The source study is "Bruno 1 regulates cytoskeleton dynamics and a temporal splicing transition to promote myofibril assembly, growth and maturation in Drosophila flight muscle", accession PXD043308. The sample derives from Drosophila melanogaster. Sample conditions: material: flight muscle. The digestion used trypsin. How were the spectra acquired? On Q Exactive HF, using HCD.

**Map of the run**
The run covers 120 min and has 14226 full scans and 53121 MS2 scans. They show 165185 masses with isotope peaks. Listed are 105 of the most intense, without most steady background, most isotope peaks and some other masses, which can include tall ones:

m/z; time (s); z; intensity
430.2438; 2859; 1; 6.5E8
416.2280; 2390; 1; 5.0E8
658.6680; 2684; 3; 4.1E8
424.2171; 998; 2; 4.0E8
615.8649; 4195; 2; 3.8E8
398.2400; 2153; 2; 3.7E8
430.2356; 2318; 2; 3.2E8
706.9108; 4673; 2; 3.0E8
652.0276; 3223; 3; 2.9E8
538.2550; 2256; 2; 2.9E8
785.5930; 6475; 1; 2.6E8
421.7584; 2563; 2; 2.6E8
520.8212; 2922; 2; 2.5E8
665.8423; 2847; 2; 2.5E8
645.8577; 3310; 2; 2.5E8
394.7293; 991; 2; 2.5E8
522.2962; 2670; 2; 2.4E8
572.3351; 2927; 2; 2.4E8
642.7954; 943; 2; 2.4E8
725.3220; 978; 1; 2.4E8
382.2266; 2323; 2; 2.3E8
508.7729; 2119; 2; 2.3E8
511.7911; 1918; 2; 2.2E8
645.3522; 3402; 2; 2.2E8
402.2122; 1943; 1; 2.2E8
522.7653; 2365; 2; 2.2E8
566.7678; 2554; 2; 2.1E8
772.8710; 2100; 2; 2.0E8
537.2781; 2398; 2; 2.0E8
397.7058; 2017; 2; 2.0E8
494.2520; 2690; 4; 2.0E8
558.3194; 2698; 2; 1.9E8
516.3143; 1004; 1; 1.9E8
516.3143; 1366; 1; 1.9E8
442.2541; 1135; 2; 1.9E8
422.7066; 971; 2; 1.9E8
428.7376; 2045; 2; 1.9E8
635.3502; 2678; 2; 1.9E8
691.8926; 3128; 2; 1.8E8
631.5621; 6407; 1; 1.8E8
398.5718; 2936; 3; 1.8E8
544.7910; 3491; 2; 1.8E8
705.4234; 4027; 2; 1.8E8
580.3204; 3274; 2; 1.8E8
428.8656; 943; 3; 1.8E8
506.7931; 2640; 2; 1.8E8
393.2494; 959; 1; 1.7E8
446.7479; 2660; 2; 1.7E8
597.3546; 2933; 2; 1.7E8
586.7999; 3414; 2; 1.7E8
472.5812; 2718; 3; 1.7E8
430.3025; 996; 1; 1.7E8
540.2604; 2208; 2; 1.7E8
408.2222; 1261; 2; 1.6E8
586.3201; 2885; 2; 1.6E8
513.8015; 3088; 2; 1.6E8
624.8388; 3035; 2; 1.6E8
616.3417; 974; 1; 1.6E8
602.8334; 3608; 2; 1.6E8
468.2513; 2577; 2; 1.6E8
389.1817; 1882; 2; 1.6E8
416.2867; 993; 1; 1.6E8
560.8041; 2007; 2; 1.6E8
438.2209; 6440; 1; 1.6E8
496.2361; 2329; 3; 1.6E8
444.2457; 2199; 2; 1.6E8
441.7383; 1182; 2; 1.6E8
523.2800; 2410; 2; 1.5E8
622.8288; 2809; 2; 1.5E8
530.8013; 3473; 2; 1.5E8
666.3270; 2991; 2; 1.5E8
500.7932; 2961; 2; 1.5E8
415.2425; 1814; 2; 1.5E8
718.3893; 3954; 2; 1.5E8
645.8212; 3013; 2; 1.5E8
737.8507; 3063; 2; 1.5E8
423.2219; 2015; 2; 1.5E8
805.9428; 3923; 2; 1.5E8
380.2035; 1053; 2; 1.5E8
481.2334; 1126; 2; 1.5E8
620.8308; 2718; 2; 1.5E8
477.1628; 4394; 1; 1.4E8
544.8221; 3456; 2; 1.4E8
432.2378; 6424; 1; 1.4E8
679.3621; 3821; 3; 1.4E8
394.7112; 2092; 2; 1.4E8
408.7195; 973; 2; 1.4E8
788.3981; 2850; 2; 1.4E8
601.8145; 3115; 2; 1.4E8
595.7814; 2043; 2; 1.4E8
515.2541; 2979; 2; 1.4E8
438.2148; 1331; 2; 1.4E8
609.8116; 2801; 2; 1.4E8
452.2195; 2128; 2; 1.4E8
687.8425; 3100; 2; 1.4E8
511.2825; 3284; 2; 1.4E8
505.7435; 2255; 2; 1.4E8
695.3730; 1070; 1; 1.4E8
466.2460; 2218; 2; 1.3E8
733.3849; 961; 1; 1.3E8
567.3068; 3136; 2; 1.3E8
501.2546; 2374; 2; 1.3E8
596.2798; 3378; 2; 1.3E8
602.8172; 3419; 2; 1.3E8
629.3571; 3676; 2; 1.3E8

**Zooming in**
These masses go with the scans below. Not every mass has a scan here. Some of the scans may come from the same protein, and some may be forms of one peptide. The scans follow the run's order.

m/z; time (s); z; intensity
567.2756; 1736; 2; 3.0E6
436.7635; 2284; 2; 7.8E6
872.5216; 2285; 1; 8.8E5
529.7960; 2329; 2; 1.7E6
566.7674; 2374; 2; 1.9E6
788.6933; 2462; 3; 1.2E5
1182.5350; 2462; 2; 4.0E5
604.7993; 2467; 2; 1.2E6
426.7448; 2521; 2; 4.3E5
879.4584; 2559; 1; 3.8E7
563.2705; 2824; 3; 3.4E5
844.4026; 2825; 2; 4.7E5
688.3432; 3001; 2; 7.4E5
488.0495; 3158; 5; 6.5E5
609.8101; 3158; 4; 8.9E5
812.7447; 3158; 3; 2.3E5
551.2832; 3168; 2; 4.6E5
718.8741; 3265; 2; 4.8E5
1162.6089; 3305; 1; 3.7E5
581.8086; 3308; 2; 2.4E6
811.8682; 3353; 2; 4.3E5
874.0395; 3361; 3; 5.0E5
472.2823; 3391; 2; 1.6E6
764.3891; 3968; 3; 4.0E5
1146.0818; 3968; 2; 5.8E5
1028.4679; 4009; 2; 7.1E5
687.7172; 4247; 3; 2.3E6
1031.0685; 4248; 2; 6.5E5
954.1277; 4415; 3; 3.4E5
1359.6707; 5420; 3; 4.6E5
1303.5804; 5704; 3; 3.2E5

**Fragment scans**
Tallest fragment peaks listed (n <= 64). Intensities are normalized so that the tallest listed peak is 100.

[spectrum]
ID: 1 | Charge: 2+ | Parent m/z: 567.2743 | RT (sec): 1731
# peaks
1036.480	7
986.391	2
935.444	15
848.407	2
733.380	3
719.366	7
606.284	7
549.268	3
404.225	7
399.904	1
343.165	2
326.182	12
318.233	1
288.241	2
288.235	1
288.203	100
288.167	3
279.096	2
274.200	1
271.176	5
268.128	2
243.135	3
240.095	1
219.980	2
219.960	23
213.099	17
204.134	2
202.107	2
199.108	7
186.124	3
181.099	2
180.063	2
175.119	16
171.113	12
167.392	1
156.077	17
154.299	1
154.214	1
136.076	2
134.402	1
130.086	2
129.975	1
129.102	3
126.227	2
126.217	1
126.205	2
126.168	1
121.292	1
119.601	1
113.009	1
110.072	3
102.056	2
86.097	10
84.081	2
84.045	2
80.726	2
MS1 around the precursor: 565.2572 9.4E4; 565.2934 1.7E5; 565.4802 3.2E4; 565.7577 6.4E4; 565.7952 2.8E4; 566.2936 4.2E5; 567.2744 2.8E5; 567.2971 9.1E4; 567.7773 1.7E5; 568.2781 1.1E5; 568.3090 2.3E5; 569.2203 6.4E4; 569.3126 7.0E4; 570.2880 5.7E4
Match: PTSELSDTQR
Match confidence: confident, 99%
Source protein: Proteasome subunit alpha type-1 (Prosalpha6, P12881)
Peaks accounted for: 175.119 y1, 935.444 y8, 171.113 a2, 86.097 Imm-L/I, 404.225 y3, 606.284 y5, 199.108 b2, 1036.480 y9, 719.366 y6, 848.407 y7, 102.056 Imm-E, 268.128 b3-H2O, 84.045 Imm-E-H2O, 181.099 b2-H2O

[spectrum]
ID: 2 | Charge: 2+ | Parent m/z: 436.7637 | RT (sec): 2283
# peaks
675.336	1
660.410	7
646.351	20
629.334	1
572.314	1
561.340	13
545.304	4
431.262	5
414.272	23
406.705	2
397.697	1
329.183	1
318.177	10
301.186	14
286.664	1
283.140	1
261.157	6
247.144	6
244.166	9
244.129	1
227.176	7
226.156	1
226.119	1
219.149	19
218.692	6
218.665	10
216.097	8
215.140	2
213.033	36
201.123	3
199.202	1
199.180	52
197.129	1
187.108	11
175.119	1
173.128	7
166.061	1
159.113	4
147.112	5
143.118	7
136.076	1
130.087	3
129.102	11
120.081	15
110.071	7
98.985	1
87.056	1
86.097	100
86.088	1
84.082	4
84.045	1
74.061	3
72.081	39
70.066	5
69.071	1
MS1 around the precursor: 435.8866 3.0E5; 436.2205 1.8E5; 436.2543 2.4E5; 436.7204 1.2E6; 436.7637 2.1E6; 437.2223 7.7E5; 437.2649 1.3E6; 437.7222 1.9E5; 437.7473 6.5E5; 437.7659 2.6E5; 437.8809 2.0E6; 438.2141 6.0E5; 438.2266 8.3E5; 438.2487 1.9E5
Match: LITNLGNK
Match confidence: confident, 99%
Source protein: Proteasome subunit alpha type-1 (Prosalpha6, P12881)
Peaks accounted for: 86.097 Imm-L/I, 199.180 a2, 646.351 y6, 129.102 y1-H2O, 318.177 y3, 216.097 int(TN), 227.176 b2, 261.157 y2, 431.262 y4, 147.112 y1, 84.082 Imm-K-NH3, 545.304 y5, 74.061 Imm-T, 130.087 y1-NH3, 215.140 int(IT), 87.056 Imm-N, 329.183 int(ITN), 197.129 int(IT-H2O), 244.129 y2-NH3

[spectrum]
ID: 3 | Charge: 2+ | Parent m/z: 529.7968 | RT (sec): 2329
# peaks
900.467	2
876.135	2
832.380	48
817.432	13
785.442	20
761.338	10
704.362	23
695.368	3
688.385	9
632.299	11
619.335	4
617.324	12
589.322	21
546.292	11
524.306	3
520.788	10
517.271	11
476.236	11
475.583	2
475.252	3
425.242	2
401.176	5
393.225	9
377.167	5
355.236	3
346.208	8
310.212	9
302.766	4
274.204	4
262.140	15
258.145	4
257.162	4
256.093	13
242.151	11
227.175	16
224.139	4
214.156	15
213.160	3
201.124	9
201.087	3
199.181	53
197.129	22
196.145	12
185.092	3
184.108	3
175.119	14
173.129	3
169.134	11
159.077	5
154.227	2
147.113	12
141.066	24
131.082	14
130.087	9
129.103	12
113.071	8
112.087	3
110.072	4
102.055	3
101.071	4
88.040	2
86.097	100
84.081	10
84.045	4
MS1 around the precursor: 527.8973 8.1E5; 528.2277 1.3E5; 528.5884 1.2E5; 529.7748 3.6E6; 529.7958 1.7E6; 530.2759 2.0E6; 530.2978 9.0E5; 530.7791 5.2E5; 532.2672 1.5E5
Match: QLLSAAEAQK
Match confidence: confident, 99%
Source protein: Tiggrin (Tig, Q9VMD9)
Peaks accounted for: 86.097 Imm-L/I, 704.362 y7, 214.156 a2, 817.432 y8, 129.103 y1-H2O, 617.324 y6, 147.113 y1, 242.151 b2, 546.292 y5, 84.081 Imm-K-NH3, 520.788 p-H2O²⁺, 130.087 y1-NH3, 346.208 y3, 101.071 a1, 224.139 b2-H2O, 84.045 Imm-E-H2O, 257.162 y2-H2O, 258.145 y2-NH3, 695.368 b7-H2O, 102.055 Imm-E, 355.236 b3, 475.252 y4, 425.242 b4-NH3

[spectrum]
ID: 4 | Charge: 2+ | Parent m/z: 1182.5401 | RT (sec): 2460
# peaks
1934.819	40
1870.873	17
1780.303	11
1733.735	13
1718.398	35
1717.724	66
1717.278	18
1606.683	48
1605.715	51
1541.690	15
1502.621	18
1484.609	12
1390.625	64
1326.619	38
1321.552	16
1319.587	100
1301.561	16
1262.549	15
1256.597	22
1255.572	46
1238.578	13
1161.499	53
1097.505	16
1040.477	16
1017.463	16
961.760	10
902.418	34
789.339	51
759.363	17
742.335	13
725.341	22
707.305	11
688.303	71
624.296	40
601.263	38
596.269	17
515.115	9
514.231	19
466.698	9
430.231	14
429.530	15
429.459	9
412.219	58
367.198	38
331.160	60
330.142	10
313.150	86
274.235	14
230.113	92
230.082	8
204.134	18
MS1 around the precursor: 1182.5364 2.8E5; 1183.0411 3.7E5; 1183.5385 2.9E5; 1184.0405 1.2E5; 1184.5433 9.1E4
Match: TQTVSNQSQAGTGSDLTSSM[Oxidation]YGK
Match confidence: confident, 99%
Source protein: Protein lingerer (lig, Q86S05)
Peaks accounted for: 1319.587 y13, 230.113 b2, 313.150 b3-H2O, 688.303 y6, 1390.625 y14, 331.160 b3, 412.219 b4-H2O, 1161.499 y11, 1605.715 y16, 789.339 y7, 1255.572 y13-CH4SO, 1934.819 y19, 624.296 y6-CH4SO, 601.263 y5, 367.198 y3, 1326.619 y14-CH4SO, 902.418 y8, 725.341 y7-CH4SO, 514.231 y4, 204.134 y2, 759.363 b7, 1097.505 y11-CH4SO, 1301.561 y13-H2O, 1017.463 y9, 1262.549 y12, 430.231 b4, 1733.735 y17, 742.335 b7-NH3, 330.142 int(SNQ)

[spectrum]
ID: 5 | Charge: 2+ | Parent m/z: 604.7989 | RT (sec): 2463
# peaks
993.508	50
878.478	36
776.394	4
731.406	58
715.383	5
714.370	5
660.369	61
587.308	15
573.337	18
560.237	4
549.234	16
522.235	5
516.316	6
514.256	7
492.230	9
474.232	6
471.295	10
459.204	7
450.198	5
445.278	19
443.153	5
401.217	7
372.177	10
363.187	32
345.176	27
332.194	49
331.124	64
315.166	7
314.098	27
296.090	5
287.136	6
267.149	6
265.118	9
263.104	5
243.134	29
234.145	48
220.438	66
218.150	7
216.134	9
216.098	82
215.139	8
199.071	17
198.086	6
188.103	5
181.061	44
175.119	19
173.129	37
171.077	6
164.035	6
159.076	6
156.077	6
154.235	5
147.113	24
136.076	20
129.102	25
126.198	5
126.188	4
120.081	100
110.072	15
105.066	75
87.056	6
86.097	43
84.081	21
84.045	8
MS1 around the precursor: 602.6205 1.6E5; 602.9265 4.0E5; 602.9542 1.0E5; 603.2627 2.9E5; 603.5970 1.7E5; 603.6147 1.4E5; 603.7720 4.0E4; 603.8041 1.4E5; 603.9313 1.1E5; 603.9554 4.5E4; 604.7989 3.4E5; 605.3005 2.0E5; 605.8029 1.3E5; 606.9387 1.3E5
Match: SQDFASGAINAK
Match confidence: confident, 99%
Source protein: RE62495p (SmydA-9, Q8SYH2)
Peaks accounted for: 120.081 Imm-F, 216.098 b2, 331.124 b3, 660.369 y7, 731.406 y8, 993.508 y10, 332.194 y3, 86.097 Imm-L/I, 878.478 y9, 314.098 b3-NH3, 129.102 y1-H2O, 147.113 y1, 84.081 Imm-K-NH3, 445.278 y4, 573.337 y6, 199.071 b2-NH3, 549.234 b5, 84.045 Imm-Q-NH3, 218.150 y2, 315.166 y3-NH3, 87.056 Imm-N, 159.076 int(AS), 287.136 int(ASGA), 198.086 b2-H2O, 516.316 y5, 263.104 int(DF), 188.103 a2

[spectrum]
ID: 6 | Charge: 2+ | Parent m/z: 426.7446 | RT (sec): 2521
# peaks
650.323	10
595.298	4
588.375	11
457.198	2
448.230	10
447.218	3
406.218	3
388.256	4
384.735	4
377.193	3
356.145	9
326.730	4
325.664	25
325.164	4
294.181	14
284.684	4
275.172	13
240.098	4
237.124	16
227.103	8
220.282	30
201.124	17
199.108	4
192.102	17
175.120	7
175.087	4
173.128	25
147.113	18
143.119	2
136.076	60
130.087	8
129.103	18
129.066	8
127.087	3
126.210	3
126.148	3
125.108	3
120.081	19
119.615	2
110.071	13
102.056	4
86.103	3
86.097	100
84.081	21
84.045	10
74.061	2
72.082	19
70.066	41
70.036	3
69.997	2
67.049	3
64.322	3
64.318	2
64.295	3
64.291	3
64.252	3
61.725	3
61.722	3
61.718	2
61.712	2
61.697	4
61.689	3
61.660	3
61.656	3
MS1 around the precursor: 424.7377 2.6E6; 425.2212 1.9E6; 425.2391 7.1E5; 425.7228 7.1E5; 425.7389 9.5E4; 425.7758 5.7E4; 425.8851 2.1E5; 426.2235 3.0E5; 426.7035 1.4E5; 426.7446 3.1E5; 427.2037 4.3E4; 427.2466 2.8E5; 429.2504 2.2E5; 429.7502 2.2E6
Match: YTSLLGAK
Match confidence: confident, 98%
Source protein: Neprilysin-like 21 (Nepl21, Q9Y136)
Peaks accounted for: 86.097 Imm-L/I, 136.076 Imm-Y, 84.081 Imm-K-NH3, 129.103 y1-H2O, 147.113 y1, 201.124 y2-NH3, 237.124 a2, 275.172 y3, 588.375 y6, 130.087 y1-NH3, 388.256 y4, 447.218 b4-H2O, 74.061 Imm-T

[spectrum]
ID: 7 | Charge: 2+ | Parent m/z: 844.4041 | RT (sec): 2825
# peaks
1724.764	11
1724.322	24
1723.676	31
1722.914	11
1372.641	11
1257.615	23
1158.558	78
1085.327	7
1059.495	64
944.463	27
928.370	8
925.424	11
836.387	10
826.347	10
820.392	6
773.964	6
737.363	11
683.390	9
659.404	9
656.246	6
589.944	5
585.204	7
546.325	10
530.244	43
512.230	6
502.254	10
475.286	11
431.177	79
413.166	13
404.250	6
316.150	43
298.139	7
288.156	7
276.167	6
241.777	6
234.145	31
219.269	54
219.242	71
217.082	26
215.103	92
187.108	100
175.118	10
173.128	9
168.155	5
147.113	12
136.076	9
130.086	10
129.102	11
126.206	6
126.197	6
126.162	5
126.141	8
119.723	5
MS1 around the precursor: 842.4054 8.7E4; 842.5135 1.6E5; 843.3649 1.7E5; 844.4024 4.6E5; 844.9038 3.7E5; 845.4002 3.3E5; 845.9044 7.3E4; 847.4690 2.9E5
Match: DVTDVVDTC[Carbamidomethyl]HAAGISK
Match confidence: confident, 99%
Source protein: RNA-splicing ligase RtcB homolog (RtcB, Q9VIW7)
Peaks accounted for: 187.108 a2, 215.103 b2, 431.177 b4, 1158.558 y11, 1059.495 y10, 530.244 b5, 316.150 b3, 234.145 y2, 944.463 y9, 217.082 int(TD), 1257.615 y12, 413.166 b4-H2O, 147.113 y1, 1372.641 y13, 129.102 y1-H2O, 475.286 y5, 130.086 y1-NH3, 546.325 y6, 502.254 a5, 683.390 y7, 288.156 a3, 298.139 b3-H2O, 404.250 y4, 512.230 b5-H2O

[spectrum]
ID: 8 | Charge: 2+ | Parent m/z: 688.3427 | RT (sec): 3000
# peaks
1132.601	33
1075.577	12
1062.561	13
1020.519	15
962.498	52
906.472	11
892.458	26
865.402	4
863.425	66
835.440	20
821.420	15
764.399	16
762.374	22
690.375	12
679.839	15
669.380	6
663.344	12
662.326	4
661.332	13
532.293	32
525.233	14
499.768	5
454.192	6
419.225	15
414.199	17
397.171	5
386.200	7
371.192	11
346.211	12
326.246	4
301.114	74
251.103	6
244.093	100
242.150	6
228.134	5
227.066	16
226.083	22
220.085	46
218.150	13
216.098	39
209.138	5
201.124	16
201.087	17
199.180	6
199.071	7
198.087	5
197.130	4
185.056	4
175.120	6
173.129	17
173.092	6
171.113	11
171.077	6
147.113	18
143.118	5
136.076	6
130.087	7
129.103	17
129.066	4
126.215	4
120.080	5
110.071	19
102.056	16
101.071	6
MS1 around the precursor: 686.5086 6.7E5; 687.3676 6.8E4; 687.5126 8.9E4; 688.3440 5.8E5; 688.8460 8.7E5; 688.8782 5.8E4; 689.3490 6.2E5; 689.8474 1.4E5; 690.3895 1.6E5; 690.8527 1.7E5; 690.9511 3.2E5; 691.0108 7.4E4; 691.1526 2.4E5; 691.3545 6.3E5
Match: NEGLVTTEWQAK
Match confidence: fairly confident, 90%
Source protein: Tiggrin (Tig, Q9VMD9)
Peaks accounted for: 244.093 b2, 301.114 b3, 863.425 y7, 962.498 y8, 216.098 a2, 1132.601 y10, 532.293 y4, 762.374 y6, 226.083 b2-H2O, 147.113 y1, 414.199 b4, 129.103 y1-H2O, 227.066 b2-NH3, 201.124 y2-NH3, 102.056 Imm-E, 679.839 p-NH3²⁺, 218.150 y2, 661.332 y5, 346.211 y3, 1075.577 y9, 171.113 int(GL), 130.087 y1-NH3, 101.071 Imm-Q, 397.171 b4-NH3, 143.118 int(GL-CO)
Likely co-fragmented peptide: AEIGIAMGSGTAVAK, 2+, precursor 688.37. Ions: 201.087 b2, 371.192 b4, 690.375 y8, 821.420 y9, 892.458 y10, 1062.561 y12

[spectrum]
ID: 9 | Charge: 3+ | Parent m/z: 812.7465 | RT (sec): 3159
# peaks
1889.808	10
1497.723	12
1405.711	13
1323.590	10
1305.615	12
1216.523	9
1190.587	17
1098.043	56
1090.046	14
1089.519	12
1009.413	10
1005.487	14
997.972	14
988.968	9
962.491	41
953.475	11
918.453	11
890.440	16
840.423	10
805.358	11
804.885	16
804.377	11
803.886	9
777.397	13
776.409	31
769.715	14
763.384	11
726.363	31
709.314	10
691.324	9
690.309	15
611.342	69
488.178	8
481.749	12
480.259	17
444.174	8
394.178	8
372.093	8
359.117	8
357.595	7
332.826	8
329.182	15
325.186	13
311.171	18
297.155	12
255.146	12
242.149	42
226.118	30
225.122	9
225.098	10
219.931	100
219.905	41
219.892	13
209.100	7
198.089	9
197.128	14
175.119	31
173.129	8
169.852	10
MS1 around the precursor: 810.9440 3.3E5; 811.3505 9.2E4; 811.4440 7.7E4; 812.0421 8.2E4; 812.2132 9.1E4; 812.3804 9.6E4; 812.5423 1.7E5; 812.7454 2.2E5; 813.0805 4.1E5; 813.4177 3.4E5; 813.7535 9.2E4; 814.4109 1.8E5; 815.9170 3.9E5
Match: LQSLSQTHHVDIDHVDHWLR
Match confidence: confident, 99%
Source protein: Tiggrin (Tig, Q9VMD9)
Peaks accounted for: 611.342 y4, 1098.043 y18²⁺, 242.149 b2, 962.491 y7, 175.119 y1, 726.363 y5, 311.171 b3-H2O, 1190.587 y9, 890.440 y14²⁺, 329.182 b3, 997.972 y16²⁺, 1089.519 y18-NH3²⁺, 481.749 y7²⁺, 1305.615 y10, 988.968 y16-H2O²⁺, 225.122 b2-NH3

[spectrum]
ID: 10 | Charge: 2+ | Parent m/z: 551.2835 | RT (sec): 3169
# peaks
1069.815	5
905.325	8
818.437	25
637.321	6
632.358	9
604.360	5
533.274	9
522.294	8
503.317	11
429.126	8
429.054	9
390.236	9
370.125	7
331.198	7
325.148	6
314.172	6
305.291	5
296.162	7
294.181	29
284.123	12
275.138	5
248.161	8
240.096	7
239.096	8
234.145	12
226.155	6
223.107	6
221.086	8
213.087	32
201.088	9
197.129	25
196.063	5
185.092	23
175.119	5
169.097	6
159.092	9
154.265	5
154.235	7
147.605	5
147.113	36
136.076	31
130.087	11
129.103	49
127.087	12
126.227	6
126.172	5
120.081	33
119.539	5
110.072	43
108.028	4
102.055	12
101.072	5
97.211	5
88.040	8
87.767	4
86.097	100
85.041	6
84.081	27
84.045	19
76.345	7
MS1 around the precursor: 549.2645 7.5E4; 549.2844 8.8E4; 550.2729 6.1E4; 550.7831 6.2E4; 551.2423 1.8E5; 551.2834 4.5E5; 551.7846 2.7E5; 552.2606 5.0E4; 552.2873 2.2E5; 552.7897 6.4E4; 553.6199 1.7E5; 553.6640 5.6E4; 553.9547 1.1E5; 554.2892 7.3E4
Match: DPAWEIGVSK
Match confidence: confident, 99%
Source protein: RE62495p (SmydA-9, Q8SYH2)
Peaks accounted for: 86.097 Imm-L/I, 129.103 y1-H2O, 147.113 y1, 213.087 b2, 84.081 Imm-K-NH3, 818.437 y7, 185.092 a2, 84.045 Imm-E-H2O, 284.123 b3, 102.055 Imm-E, 234.145 y2, 503.317 y5, 130.087 y1-NH3, 159.092 Imm-W, 632.358 y6, 390.236 y4, 88.040 a1

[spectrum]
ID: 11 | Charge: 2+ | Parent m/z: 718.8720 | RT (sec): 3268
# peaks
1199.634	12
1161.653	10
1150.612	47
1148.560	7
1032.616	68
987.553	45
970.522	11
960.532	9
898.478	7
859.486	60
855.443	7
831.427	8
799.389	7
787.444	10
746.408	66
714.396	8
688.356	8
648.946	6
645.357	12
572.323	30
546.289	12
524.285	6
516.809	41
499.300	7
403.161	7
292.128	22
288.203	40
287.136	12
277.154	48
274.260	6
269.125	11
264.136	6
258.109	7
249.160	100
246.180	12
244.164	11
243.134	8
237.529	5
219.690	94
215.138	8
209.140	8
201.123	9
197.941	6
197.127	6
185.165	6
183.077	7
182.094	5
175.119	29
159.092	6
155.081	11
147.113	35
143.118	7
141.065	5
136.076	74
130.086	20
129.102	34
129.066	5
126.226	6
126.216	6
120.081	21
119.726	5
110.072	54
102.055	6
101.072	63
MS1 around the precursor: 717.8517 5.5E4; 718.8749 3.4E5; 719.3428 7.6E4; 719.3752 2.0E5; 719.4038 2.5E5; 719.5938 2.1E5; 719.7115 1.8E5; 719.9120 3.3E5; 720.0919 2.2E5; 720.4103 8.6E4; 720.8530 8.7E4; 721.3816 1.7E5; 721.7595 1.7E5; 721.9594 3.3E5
Match: ASQYQITVEELR
Match confidence: confident, 99%
Source protein: Tiggrin (Tig, Q9VMD9)
Peaks accounted for: 136.076 Imm-Y, 746.408 y6, 101.072 Imm-Q, 859.486 y7, 1150.612 y9, 987.553 y8, 288.203 y2, 175.119 y1, 645.357 y5, 287.136 b3, 546.289 y4, 269.125 b3-H2O, 970.522 y8-NH3, 102.055 Imm-E, 141.065 b2-H2O

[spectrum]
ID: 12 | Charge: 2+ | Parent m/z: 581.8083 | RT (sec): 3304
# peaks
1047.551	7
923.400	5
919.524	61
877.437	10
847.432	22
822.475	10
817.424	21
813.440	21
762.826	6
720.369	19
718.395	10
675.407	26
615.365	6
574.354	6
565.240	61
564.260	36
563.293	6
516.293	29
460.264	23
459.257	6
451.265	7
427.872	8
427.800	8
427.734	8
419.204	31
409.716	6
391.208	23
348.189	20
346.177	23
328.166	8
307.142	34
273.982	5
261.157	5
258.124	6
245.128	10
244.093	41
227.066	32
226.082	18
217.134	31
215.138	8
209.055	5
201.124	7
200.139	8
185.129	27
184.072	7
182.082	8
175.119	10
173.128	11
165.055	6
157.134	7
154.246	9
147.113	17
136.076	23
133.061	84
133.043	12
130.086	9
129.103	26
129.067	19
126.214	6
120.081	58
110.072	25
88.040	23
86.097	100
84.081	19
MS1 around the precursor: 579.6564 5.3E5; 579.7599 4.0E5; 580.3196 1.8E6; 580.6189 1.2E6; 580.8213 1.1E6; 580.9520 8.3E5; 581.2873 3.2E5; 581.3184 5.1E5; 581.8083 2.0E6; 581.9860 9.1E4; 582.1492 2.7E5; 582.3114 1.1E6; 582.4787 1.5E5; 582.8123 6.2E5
Match: DQPFTILSNK
Match confidence: confident, 99%
Source protein: Proteasome subunit alpha type-1 (Prosalpha6, P12881)
Peaks accounted for: 86.097 Imm-L/I, 919.524 y8, 120.081 Imm-F, 244.093 b2, 227.066 b2-NH3, 675.407 y6, 129.103 y1-H2O, 88.040 a1, 460.264 y8²⁺, 346.177 int(PFT), 348.189 y3, 84.081 Imm-K-NH3, 226.082 b2-H2O, 147.113 y1, 822.475 y7, 130.086 y1-NH3, 328.166 int(PFT-H2O), 451.265 y8-H2O²⁺, 574.354 y5, 261.157 y2

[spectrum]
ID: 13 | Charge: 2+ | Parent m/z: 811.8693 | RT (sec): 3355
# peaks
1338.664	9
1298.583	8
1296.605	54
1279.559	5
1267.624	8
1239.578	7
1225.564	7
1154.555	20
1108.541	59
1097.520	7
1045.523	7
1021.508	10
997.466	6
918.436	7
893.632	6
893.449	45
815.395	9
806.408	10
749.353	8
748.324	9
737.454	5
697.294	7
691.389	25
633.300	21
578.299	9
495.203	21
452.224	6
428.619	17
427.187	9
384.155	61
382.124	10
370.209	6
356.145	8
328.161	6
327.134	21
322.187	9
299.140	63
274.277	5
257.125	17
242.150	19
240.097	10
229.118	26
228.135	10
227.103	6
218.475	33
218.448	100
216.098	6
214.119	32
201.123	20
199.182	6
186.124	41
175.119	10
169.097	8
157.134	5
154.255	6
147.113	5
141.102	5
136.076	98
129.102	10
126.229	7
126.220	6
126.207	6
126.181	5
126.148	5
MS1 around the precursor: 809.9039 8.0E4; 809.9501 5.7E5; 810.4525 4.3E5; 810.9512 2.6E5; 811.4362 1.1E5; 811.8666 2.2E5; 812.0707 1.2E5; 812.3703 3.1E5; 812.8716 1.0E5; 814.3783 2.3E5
Match: YYGMSQSDLQQFR
Match confidence: confident, 99%
Source protein: Tiggrin (Tig, Q9VMD9)
Peaks accounted for: 136.076 Imm-Y, 299.140 a2, 384.155 b3, 1108.541 y9, 1296.605 y11, 893.449 y7, 229.118 int(DL), 691.389 y5, 327.134 b2, 201.123 int(DL-CO), 242.150 int(LQ), 257.125 int(QQ), 175.119 y1, 1021.508 y8, 806.408 y6, 322.187 y2, 578.299 y4, 1239.578 y10, 370.209 int(LQQ), 216.098 int(SQ), 1279.559 y11-NH3

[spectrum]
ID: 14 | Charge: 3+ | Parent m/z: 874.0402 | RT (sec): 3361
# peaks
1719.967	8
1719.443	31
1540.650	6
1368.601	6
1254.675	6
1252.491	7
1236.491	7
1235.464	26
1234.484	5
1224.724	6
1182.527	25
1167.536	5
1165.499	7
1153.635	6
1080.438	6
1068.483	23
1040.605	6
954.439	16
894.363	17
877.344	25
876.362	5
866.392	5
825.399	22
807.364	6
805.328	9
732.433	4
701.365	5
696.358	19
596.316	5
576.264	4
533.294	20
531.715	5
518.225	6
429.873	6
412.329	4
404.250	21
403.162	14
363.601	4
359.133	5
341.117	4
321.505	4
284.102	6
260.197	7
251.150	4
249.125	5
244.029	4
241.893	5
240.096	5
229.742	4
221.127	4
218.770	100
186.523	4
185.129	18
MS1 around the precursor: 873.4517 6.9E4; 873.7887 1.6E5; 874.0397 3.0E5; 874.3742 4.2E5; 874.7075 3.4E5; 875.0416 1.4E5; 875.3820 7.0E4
Match: QQQAHDDAWGDWNNEEYEGSLK
Match confidence: confident, 99%
Source protein: Protein lingerer (lig, Q86S05)
Peaks accounted for: 1235.464 b11-NH3, 877.344 b8-NH3, 1182.527 y10, 1068.483 y9, 825.399 y7, 404.250 y4, 533.294 y5, 696.358 y6, 894.363 b8, 954.439 y8, 403.162 b7-H2O²⁺, 805.328 b7-H2O, 1252.491 b11, 260.197 y2, 1165.499 y10-NH3, 1080.438 b9, 1368.601 y11, 1540.650 y13, 240.096 b2-NH3, 876.362 b8-H2O, 1234.484 b11-H2O, 359.133 int(WGD)

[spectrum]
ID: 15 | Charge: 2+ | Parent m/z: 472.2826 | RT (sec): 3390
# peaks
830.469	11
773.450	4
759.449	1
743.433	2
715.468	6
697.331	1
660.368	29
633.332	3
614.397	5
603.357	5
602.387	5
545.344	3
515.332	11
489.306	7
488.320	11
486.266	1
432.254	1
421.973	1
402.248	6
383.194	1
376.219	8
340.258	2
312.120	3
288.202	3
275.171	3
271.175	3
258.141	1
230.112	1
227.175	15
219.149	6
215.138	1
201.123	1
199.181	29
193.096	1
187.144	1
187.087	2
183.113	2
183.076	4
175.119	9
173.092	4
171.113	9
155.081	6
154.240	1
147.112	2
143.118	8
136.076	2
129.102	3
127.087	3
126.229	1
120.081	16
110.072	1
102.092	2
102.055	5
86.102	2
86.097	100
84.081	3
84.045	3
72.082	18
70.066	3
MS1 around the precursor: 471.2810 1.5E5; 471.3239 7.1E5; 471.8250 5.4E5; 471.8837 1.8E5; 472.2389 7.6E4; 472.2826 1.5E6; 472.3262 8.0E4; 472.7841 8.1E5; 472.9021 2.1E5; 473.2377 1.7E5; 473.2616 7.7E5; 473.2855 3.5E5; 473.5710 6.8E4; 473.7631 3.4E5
Match: LGLGDSLLR
Match confidence: confident, 99%
Source protein: RE62495p (SmydA-9, Q8SYH2)
Peaks accounted for: 86.097 Imm-L/I, 660.368 y6, 199.181 int(LL-CO), 227.175 int(LL), 488.320 y4, 830.469 y8, 171.113 b2, 175.119 y1, 143.118 a2, 773.450 y7, 288.202 y2, 271.175 y2-NH3, 183.113 int(SL-H2O), 201.123 int(SL)

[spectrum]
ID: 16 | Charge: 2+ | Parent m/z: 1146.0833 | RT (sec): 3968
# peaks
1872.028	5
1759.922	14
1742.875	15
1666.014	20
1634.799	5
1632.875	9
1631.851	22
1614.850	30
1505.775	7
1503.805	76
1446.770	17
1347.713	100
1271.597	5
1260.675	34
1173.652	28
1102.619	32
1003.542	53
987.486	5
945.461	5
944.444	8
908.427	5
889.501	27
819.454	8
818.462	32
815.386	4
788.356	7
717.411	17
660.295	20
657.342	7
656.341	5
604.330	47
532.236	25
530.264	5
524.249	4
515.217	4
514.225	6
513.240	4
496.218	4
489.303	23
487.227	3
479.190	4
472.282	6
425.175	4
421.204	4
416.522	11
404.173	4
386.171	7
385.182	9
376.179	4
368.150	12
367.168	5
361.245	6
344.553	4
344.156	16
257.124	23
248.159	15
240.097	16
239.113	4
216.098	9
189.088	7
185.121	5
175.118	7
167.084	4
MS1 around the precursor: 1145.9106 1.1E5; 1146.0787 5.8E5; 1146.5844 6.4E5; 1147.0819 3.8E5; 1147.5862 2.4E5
Match: STSQQQQGVSSAVNATIDQLTK
Match confidence: confident, 99%
Source protein: Protein lingerer (lig, Q86S05)
Peaks accounted for: 1347.713 y13, 1503.805 y15, 1003.542 y9, 604.330 y5, 1260.675 y12, 818.462 y7, 1102.619 y10, 1614.850 y16-NH3, 1173.652 y11, 889.501 y8, 532.236 b5, 257.124 int(QQ), 489.303 y4, 1631.851 y16, 660.295 b6, 1446.770 y14, 717.411 y6, 344.156 int(SQQ), 1742.875 y17-NH3, 248.159 y2, 1759.922 y17, 216.098 int(SQ), 385.182 int(QQQ), 944.444 b9, 788.356 b7, 189.088 b2, 386.171 b4-H2O, 514.225 b5-H2O, 361.245 y3, 472.282 y4-NH3, 1271.597 b13-NH3, 513.240 int(QQQQ), 404.173 b4

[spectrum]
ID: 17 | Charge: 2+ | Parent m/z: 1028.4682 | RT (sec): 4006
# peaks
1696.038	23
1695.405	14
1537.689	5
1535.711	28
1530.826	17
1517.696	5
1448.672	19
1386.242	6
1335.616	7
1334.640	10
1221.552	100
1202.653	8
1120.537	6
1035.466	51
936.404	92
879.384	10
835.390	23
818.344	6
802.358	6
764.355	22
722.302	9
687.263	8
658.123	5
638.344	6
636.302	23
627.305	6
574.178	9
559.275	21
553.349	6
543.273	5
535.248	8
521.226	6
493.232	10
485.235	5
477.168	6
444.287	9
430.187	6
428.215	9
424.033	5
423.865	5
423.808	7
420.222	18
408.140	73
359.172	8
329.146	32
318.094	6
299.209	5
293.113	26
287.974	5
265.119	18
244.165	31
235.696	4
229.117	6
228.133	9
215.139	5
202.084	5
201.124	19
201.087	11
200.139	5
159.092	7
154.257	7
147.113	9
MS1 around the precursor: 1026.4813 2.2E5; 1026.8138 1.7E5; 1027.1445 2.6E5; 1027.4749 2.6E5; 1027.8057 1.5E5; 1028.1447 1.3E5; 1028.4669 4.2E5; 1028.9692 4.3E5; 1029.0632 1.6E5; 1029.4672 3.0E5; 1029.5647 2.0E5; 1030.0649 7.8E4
Match: YEDISNIWVGDQTDSWK
Match confidence: confident, 99%
Source protein: Tiggrin (Tig, Q9VMD9)
Peaks accounted for: 1221.552 y10, 936.404 y8, 408.140 b3, 1035.466 y9, 1535.711 y13, 293.113 b2, 636.302 y5, 835.390 b7, 764.355 y6, 201.124 int(IS), 1448.672 y12, 265.119 a2, 420.222 y3, 879.384 y7, 1334.640 y11, 493.232 a4, 147.113 y1, 228.133 int(NI), 722.302 b6, 535.248 y4, 159.092 Imm-W, 1120.537 b9, 229.117 int(DI), 521.226 b4, 818.344 b7-NH3, 1517.696 y13-H2O, 200.139 int(NI-CO)

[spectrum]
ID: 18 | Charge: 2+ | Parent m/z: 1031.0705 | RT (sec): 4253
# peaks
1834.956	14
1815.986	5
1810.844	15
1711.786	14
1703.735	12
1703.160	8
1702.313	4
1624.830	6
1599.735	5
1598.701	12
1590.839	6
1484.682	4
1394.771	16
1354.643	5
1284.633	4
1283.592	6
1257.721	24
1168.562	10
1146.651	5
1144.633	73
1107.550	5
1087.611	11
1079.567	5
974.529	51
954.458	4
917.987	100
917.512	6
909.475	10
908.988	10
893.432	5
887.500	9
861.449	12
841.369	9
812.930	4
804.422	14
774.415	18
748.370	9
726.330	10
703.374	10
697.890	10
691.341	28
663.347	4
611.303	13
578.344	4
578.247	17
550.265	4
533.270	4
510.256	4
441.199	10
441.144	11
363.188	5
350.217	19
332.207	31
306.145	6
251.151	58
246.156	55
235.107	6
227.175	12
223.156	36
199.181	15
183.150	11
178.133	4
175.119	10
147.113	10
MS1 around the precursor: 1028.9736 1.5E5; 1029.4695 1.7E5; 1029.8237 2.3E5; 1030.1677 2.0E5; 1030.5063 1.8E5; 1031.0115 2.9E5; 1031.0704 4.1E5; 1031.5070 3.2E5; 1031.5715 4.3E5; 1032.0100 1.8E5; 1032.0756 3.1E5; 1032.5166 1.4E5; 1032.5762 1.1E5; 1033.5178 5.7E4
Match: IIPIDDHLGISIAGLTADAR
Match confidence: confident, 99%
Source protein: Proteasome subunit alpha type-1 (Prosalpha6, P12881)
Peaks accounted for: 917.987 y18²⁺, 1144.633 y12, 251.151 int(HL), 246.156 y2, 974.529 b9, 223.156 int(HL-CO), 691.341 int(PIDDHL), 1257.721 y13, 774.415 y8, 1394.771 y14, 199.181 a2, 804.422 b7, 1834.956 y18, 227.175 b2, 1087.611 b10, 441.199 int(PIDD), 909.475 y18-NH3²⁺, 175.119 y1, 908.988 y18-H2O²⁺, 697.890 y14²⁺, 703.374 y7, 887.500 y9, 1624.830 y16, 917.512 b8, 1815.986 b18, 533.270 y5, 812.930 y16²⁺

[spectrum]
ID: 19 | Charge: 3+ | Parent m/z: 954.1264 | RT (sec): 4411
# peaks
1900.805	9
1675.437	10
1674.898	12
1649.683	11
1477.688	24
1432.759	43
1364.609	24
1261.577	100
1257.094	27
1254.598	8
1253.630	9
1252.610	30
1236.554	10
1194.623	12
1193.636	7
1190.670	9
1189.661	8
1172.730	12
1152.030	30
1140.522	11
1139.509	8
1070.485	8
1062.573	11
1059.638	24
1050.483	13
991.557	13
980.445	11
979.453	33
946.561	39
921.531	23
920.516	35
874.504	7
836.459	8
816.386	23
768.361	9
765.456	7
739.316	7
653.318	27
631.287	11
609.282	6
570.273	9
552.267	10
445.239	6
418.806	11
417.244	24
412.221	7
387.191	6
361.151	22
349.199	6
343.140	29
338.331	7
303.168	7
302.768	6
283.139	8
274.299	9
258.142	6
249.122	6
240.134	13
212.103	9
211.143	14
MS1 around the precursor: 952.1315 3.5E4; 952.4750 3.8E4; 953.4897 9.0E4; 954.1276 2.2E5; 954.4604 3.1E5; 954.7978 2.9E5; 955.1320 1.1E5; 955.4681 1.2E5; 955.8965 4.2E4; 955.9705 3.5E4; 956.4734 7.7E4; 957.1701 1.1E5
Match: ALYPLFGVVNHDC[Carbamidomethyl]IPNAYYTFEEK
Match confidence: fairly confident, 90%
Source protein: RE62495p (SmydA-9, Q8SYH2)
Peaks accounted for: 1261.577 y10, 979.453 y7, 1152.030 y19²⁺, 653.318 y5, 1257.094 y21²⁺, 816.386 y6, 1050.483 y8, 1194.623 b11-NH3, 1649.683 y13, 631.287 y10²⁺, 552.267 y4, 1900.805 y15, 283.139 int(PNA), 1193.636 b11-H2O, 445.239 b4, 387.191 y3-H2O, 258.142 y2-H2O

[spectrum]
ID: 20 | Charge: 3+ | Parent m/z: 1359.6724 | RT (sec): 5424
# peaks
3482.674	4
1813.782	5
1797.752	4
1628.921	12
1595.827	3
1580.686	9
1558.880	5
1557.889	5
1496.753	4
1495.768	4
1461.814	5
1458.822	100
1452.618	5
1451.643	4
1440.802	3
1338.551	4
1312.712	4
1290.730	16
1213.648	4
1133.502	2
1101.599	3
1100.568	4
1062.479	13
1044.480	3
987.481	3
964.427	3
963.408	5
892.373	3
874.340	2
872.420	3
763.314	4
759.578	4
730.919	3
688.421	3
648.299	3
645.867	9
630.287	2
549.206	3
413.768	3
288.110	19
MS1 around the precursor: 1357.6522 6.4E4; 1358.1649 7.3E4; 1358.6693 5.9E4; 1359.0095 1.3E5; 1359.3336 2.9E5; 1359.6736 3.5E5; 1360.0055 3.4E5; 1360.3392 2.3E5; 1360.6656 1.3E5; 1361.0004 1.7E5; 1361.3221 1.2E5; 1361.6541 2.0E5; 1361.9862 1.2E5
Match: no peptide assigned

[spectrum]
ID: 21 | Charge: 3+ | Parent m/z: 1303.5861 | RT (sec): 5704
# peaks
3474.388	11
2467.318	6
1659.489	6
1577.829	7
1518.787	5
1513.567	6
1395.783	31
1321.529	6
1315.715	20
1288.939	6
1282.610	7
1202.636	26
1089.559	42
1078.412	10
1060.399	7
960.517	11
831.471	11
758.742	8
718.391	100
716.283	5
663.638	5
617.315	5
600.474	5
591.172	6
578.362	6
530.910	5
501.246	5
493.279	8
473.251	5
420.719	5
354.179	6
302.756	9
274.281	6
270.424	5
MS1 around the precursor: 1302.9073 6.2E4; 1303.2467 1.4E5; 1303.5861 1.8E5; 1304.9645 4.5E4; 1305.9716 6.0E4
Match: SEEEVC[Carbamidomethyl]C[Carbamidomethyl]ALNEC[Carbamidomethyl]DYDLEAAANFLIEELPQGAFAK as its M+3 isotope
Match confidence: leaning, 70%
Other possibilities: SEEEVC[Carbamidomethyl]C[Carbamidomethyl]ALNEC[Carbamidomethyl]DYDLEAAAN[Deamidated]FLIEELPQGAFAK as its M+2 isotope (doubtful, 15%)
The extra dalton could be deamidation or an isotope peak.
Source protein: Protein lingerer (lig, Q86S05)
Fragments explained for the leading candidate: 718.391 y7, 1089.559 y10, 1202.636 y11, 1315.715 y12, 960.517 y9, 831.471 y8, 1078.412 b9, 493.279 y5, 1060.399 b9-H2O, 354.179 int(PQGA), 1321.529 b11, 501.246 int(PQGAF)

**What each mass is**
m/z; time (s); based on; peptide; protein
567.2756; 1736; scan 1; PTSELSDTQR; Prosalpha6
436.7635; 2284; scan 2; LITNLGNK; Prosalpha6
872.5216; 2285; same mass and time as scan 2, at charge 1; LITNLGNK; Prosalpha6
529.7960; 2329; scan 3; QLLSAAEAQK; Tig
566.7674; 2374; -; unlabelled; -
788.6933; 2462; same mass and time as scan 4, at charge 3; TQTVSNQSQAGTGSDLTSSM[Oxidation]YGK; lig
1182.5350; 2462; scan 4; TQTVSNQSQAGTGSDLTSSM[Oxidation]YGK; lig
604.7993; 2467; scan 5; SQDFASGAINAK; SmydA-9
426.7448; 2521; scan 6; YTSLLGAK; Nepl21
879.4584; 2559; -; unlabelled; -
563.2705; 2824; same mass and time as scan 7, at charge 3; DVTDVVDTC[Carbamidomethyl]HAAGISK; RtcB
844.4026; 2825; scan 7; DVTDVVDTC[Carbamidomethyl]HAAGISK; RtcB
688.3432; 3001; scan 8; NEGLVTTEWQAK; Tig
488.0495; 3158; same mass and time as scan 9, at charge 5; LQSLSQTHHVDIDHVDHWLR; Tig
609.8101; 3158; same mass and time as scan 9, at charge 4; LQSLSQTHHVDIDHVDHWLR; Tig
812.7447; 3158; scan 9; LQSLSQTHHVDIDHVDHWLR; Tig
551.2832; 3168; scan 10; DPAWEIGVSK; SmydA-9
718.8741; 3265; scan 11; ASQYQITVEELR; Tig
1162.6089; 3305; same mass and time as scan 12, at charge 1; DQPFTILSNK; Prosalpha6
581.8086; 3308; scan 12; DQPFTILSNK; Prosalpha6
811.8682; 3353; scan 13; YYGMSQSDLQQFR; Tig
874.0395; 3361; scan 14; QQQAHDDAWGDWNNEEYEGSLK; lig
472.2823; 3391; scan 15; LGLGDSLLR; SmydA-9
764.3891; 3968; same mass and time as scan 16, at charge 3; STSQQQQGVSSAVNATIDQLTK; lig
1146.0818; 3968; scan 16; STSQQQQGVSSAVNATIDQLTK; lig
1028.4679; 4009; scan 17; YEDISNIWVGDQTDSWK; Tig
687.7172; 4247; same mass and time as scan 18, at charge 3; IIPIDDHLGISIAGLTADAR; Prosalpha6
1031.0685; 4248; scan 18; IIPIDDHLGISIAGLTADAR; Prosalpha6
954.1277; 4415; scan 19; ALYPLFGVVNHDC[Carbamidomethyl]IPNAYYTFEEK; SmydA-9
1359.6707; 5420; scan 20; unlabelled; -
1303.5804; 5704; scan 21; SEEEVC[Carbamidomethyl]C[Carbamidomethyl]ALNEC[Carbamidomethyl]DYDLEAAANFLIEELPQGAFAK as its M+3 isotope (uncertain); lig

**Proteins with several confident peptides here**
- Scans 1, 2, 12 and 18: 4 peptides of Proteasome subunit alpha type-1 (Prosalpha6, P12881). These scans cover residues 52-61, 63-82, 108-115 and 221-230 of its 279 residues.
- Scans 3, 8, 9, 11, 13 and 17: 6 peptides of Tiggrin (Tig, Q9VMD9). These scans cover residues 1401-1420, 1515-1531, 1587-1598, 1707-1718, 1883-1895 and 1909-1918 of its 2188 residues.
- Scans 4, 14, 16 and 21: 4 peptides of Protein lingerer (lig, Q86S05). These scans cover residues 99-132, 305-326, 672-693 and 1217-1239 of its 1375 residues.
- Scans 5, 10, 15 and 19: 4 peptides of RE62495p (SmydA-9, Q8SYH2). These scans cover residues 22-31, 208-231, 333-344 and 413-421 of its 500 residues.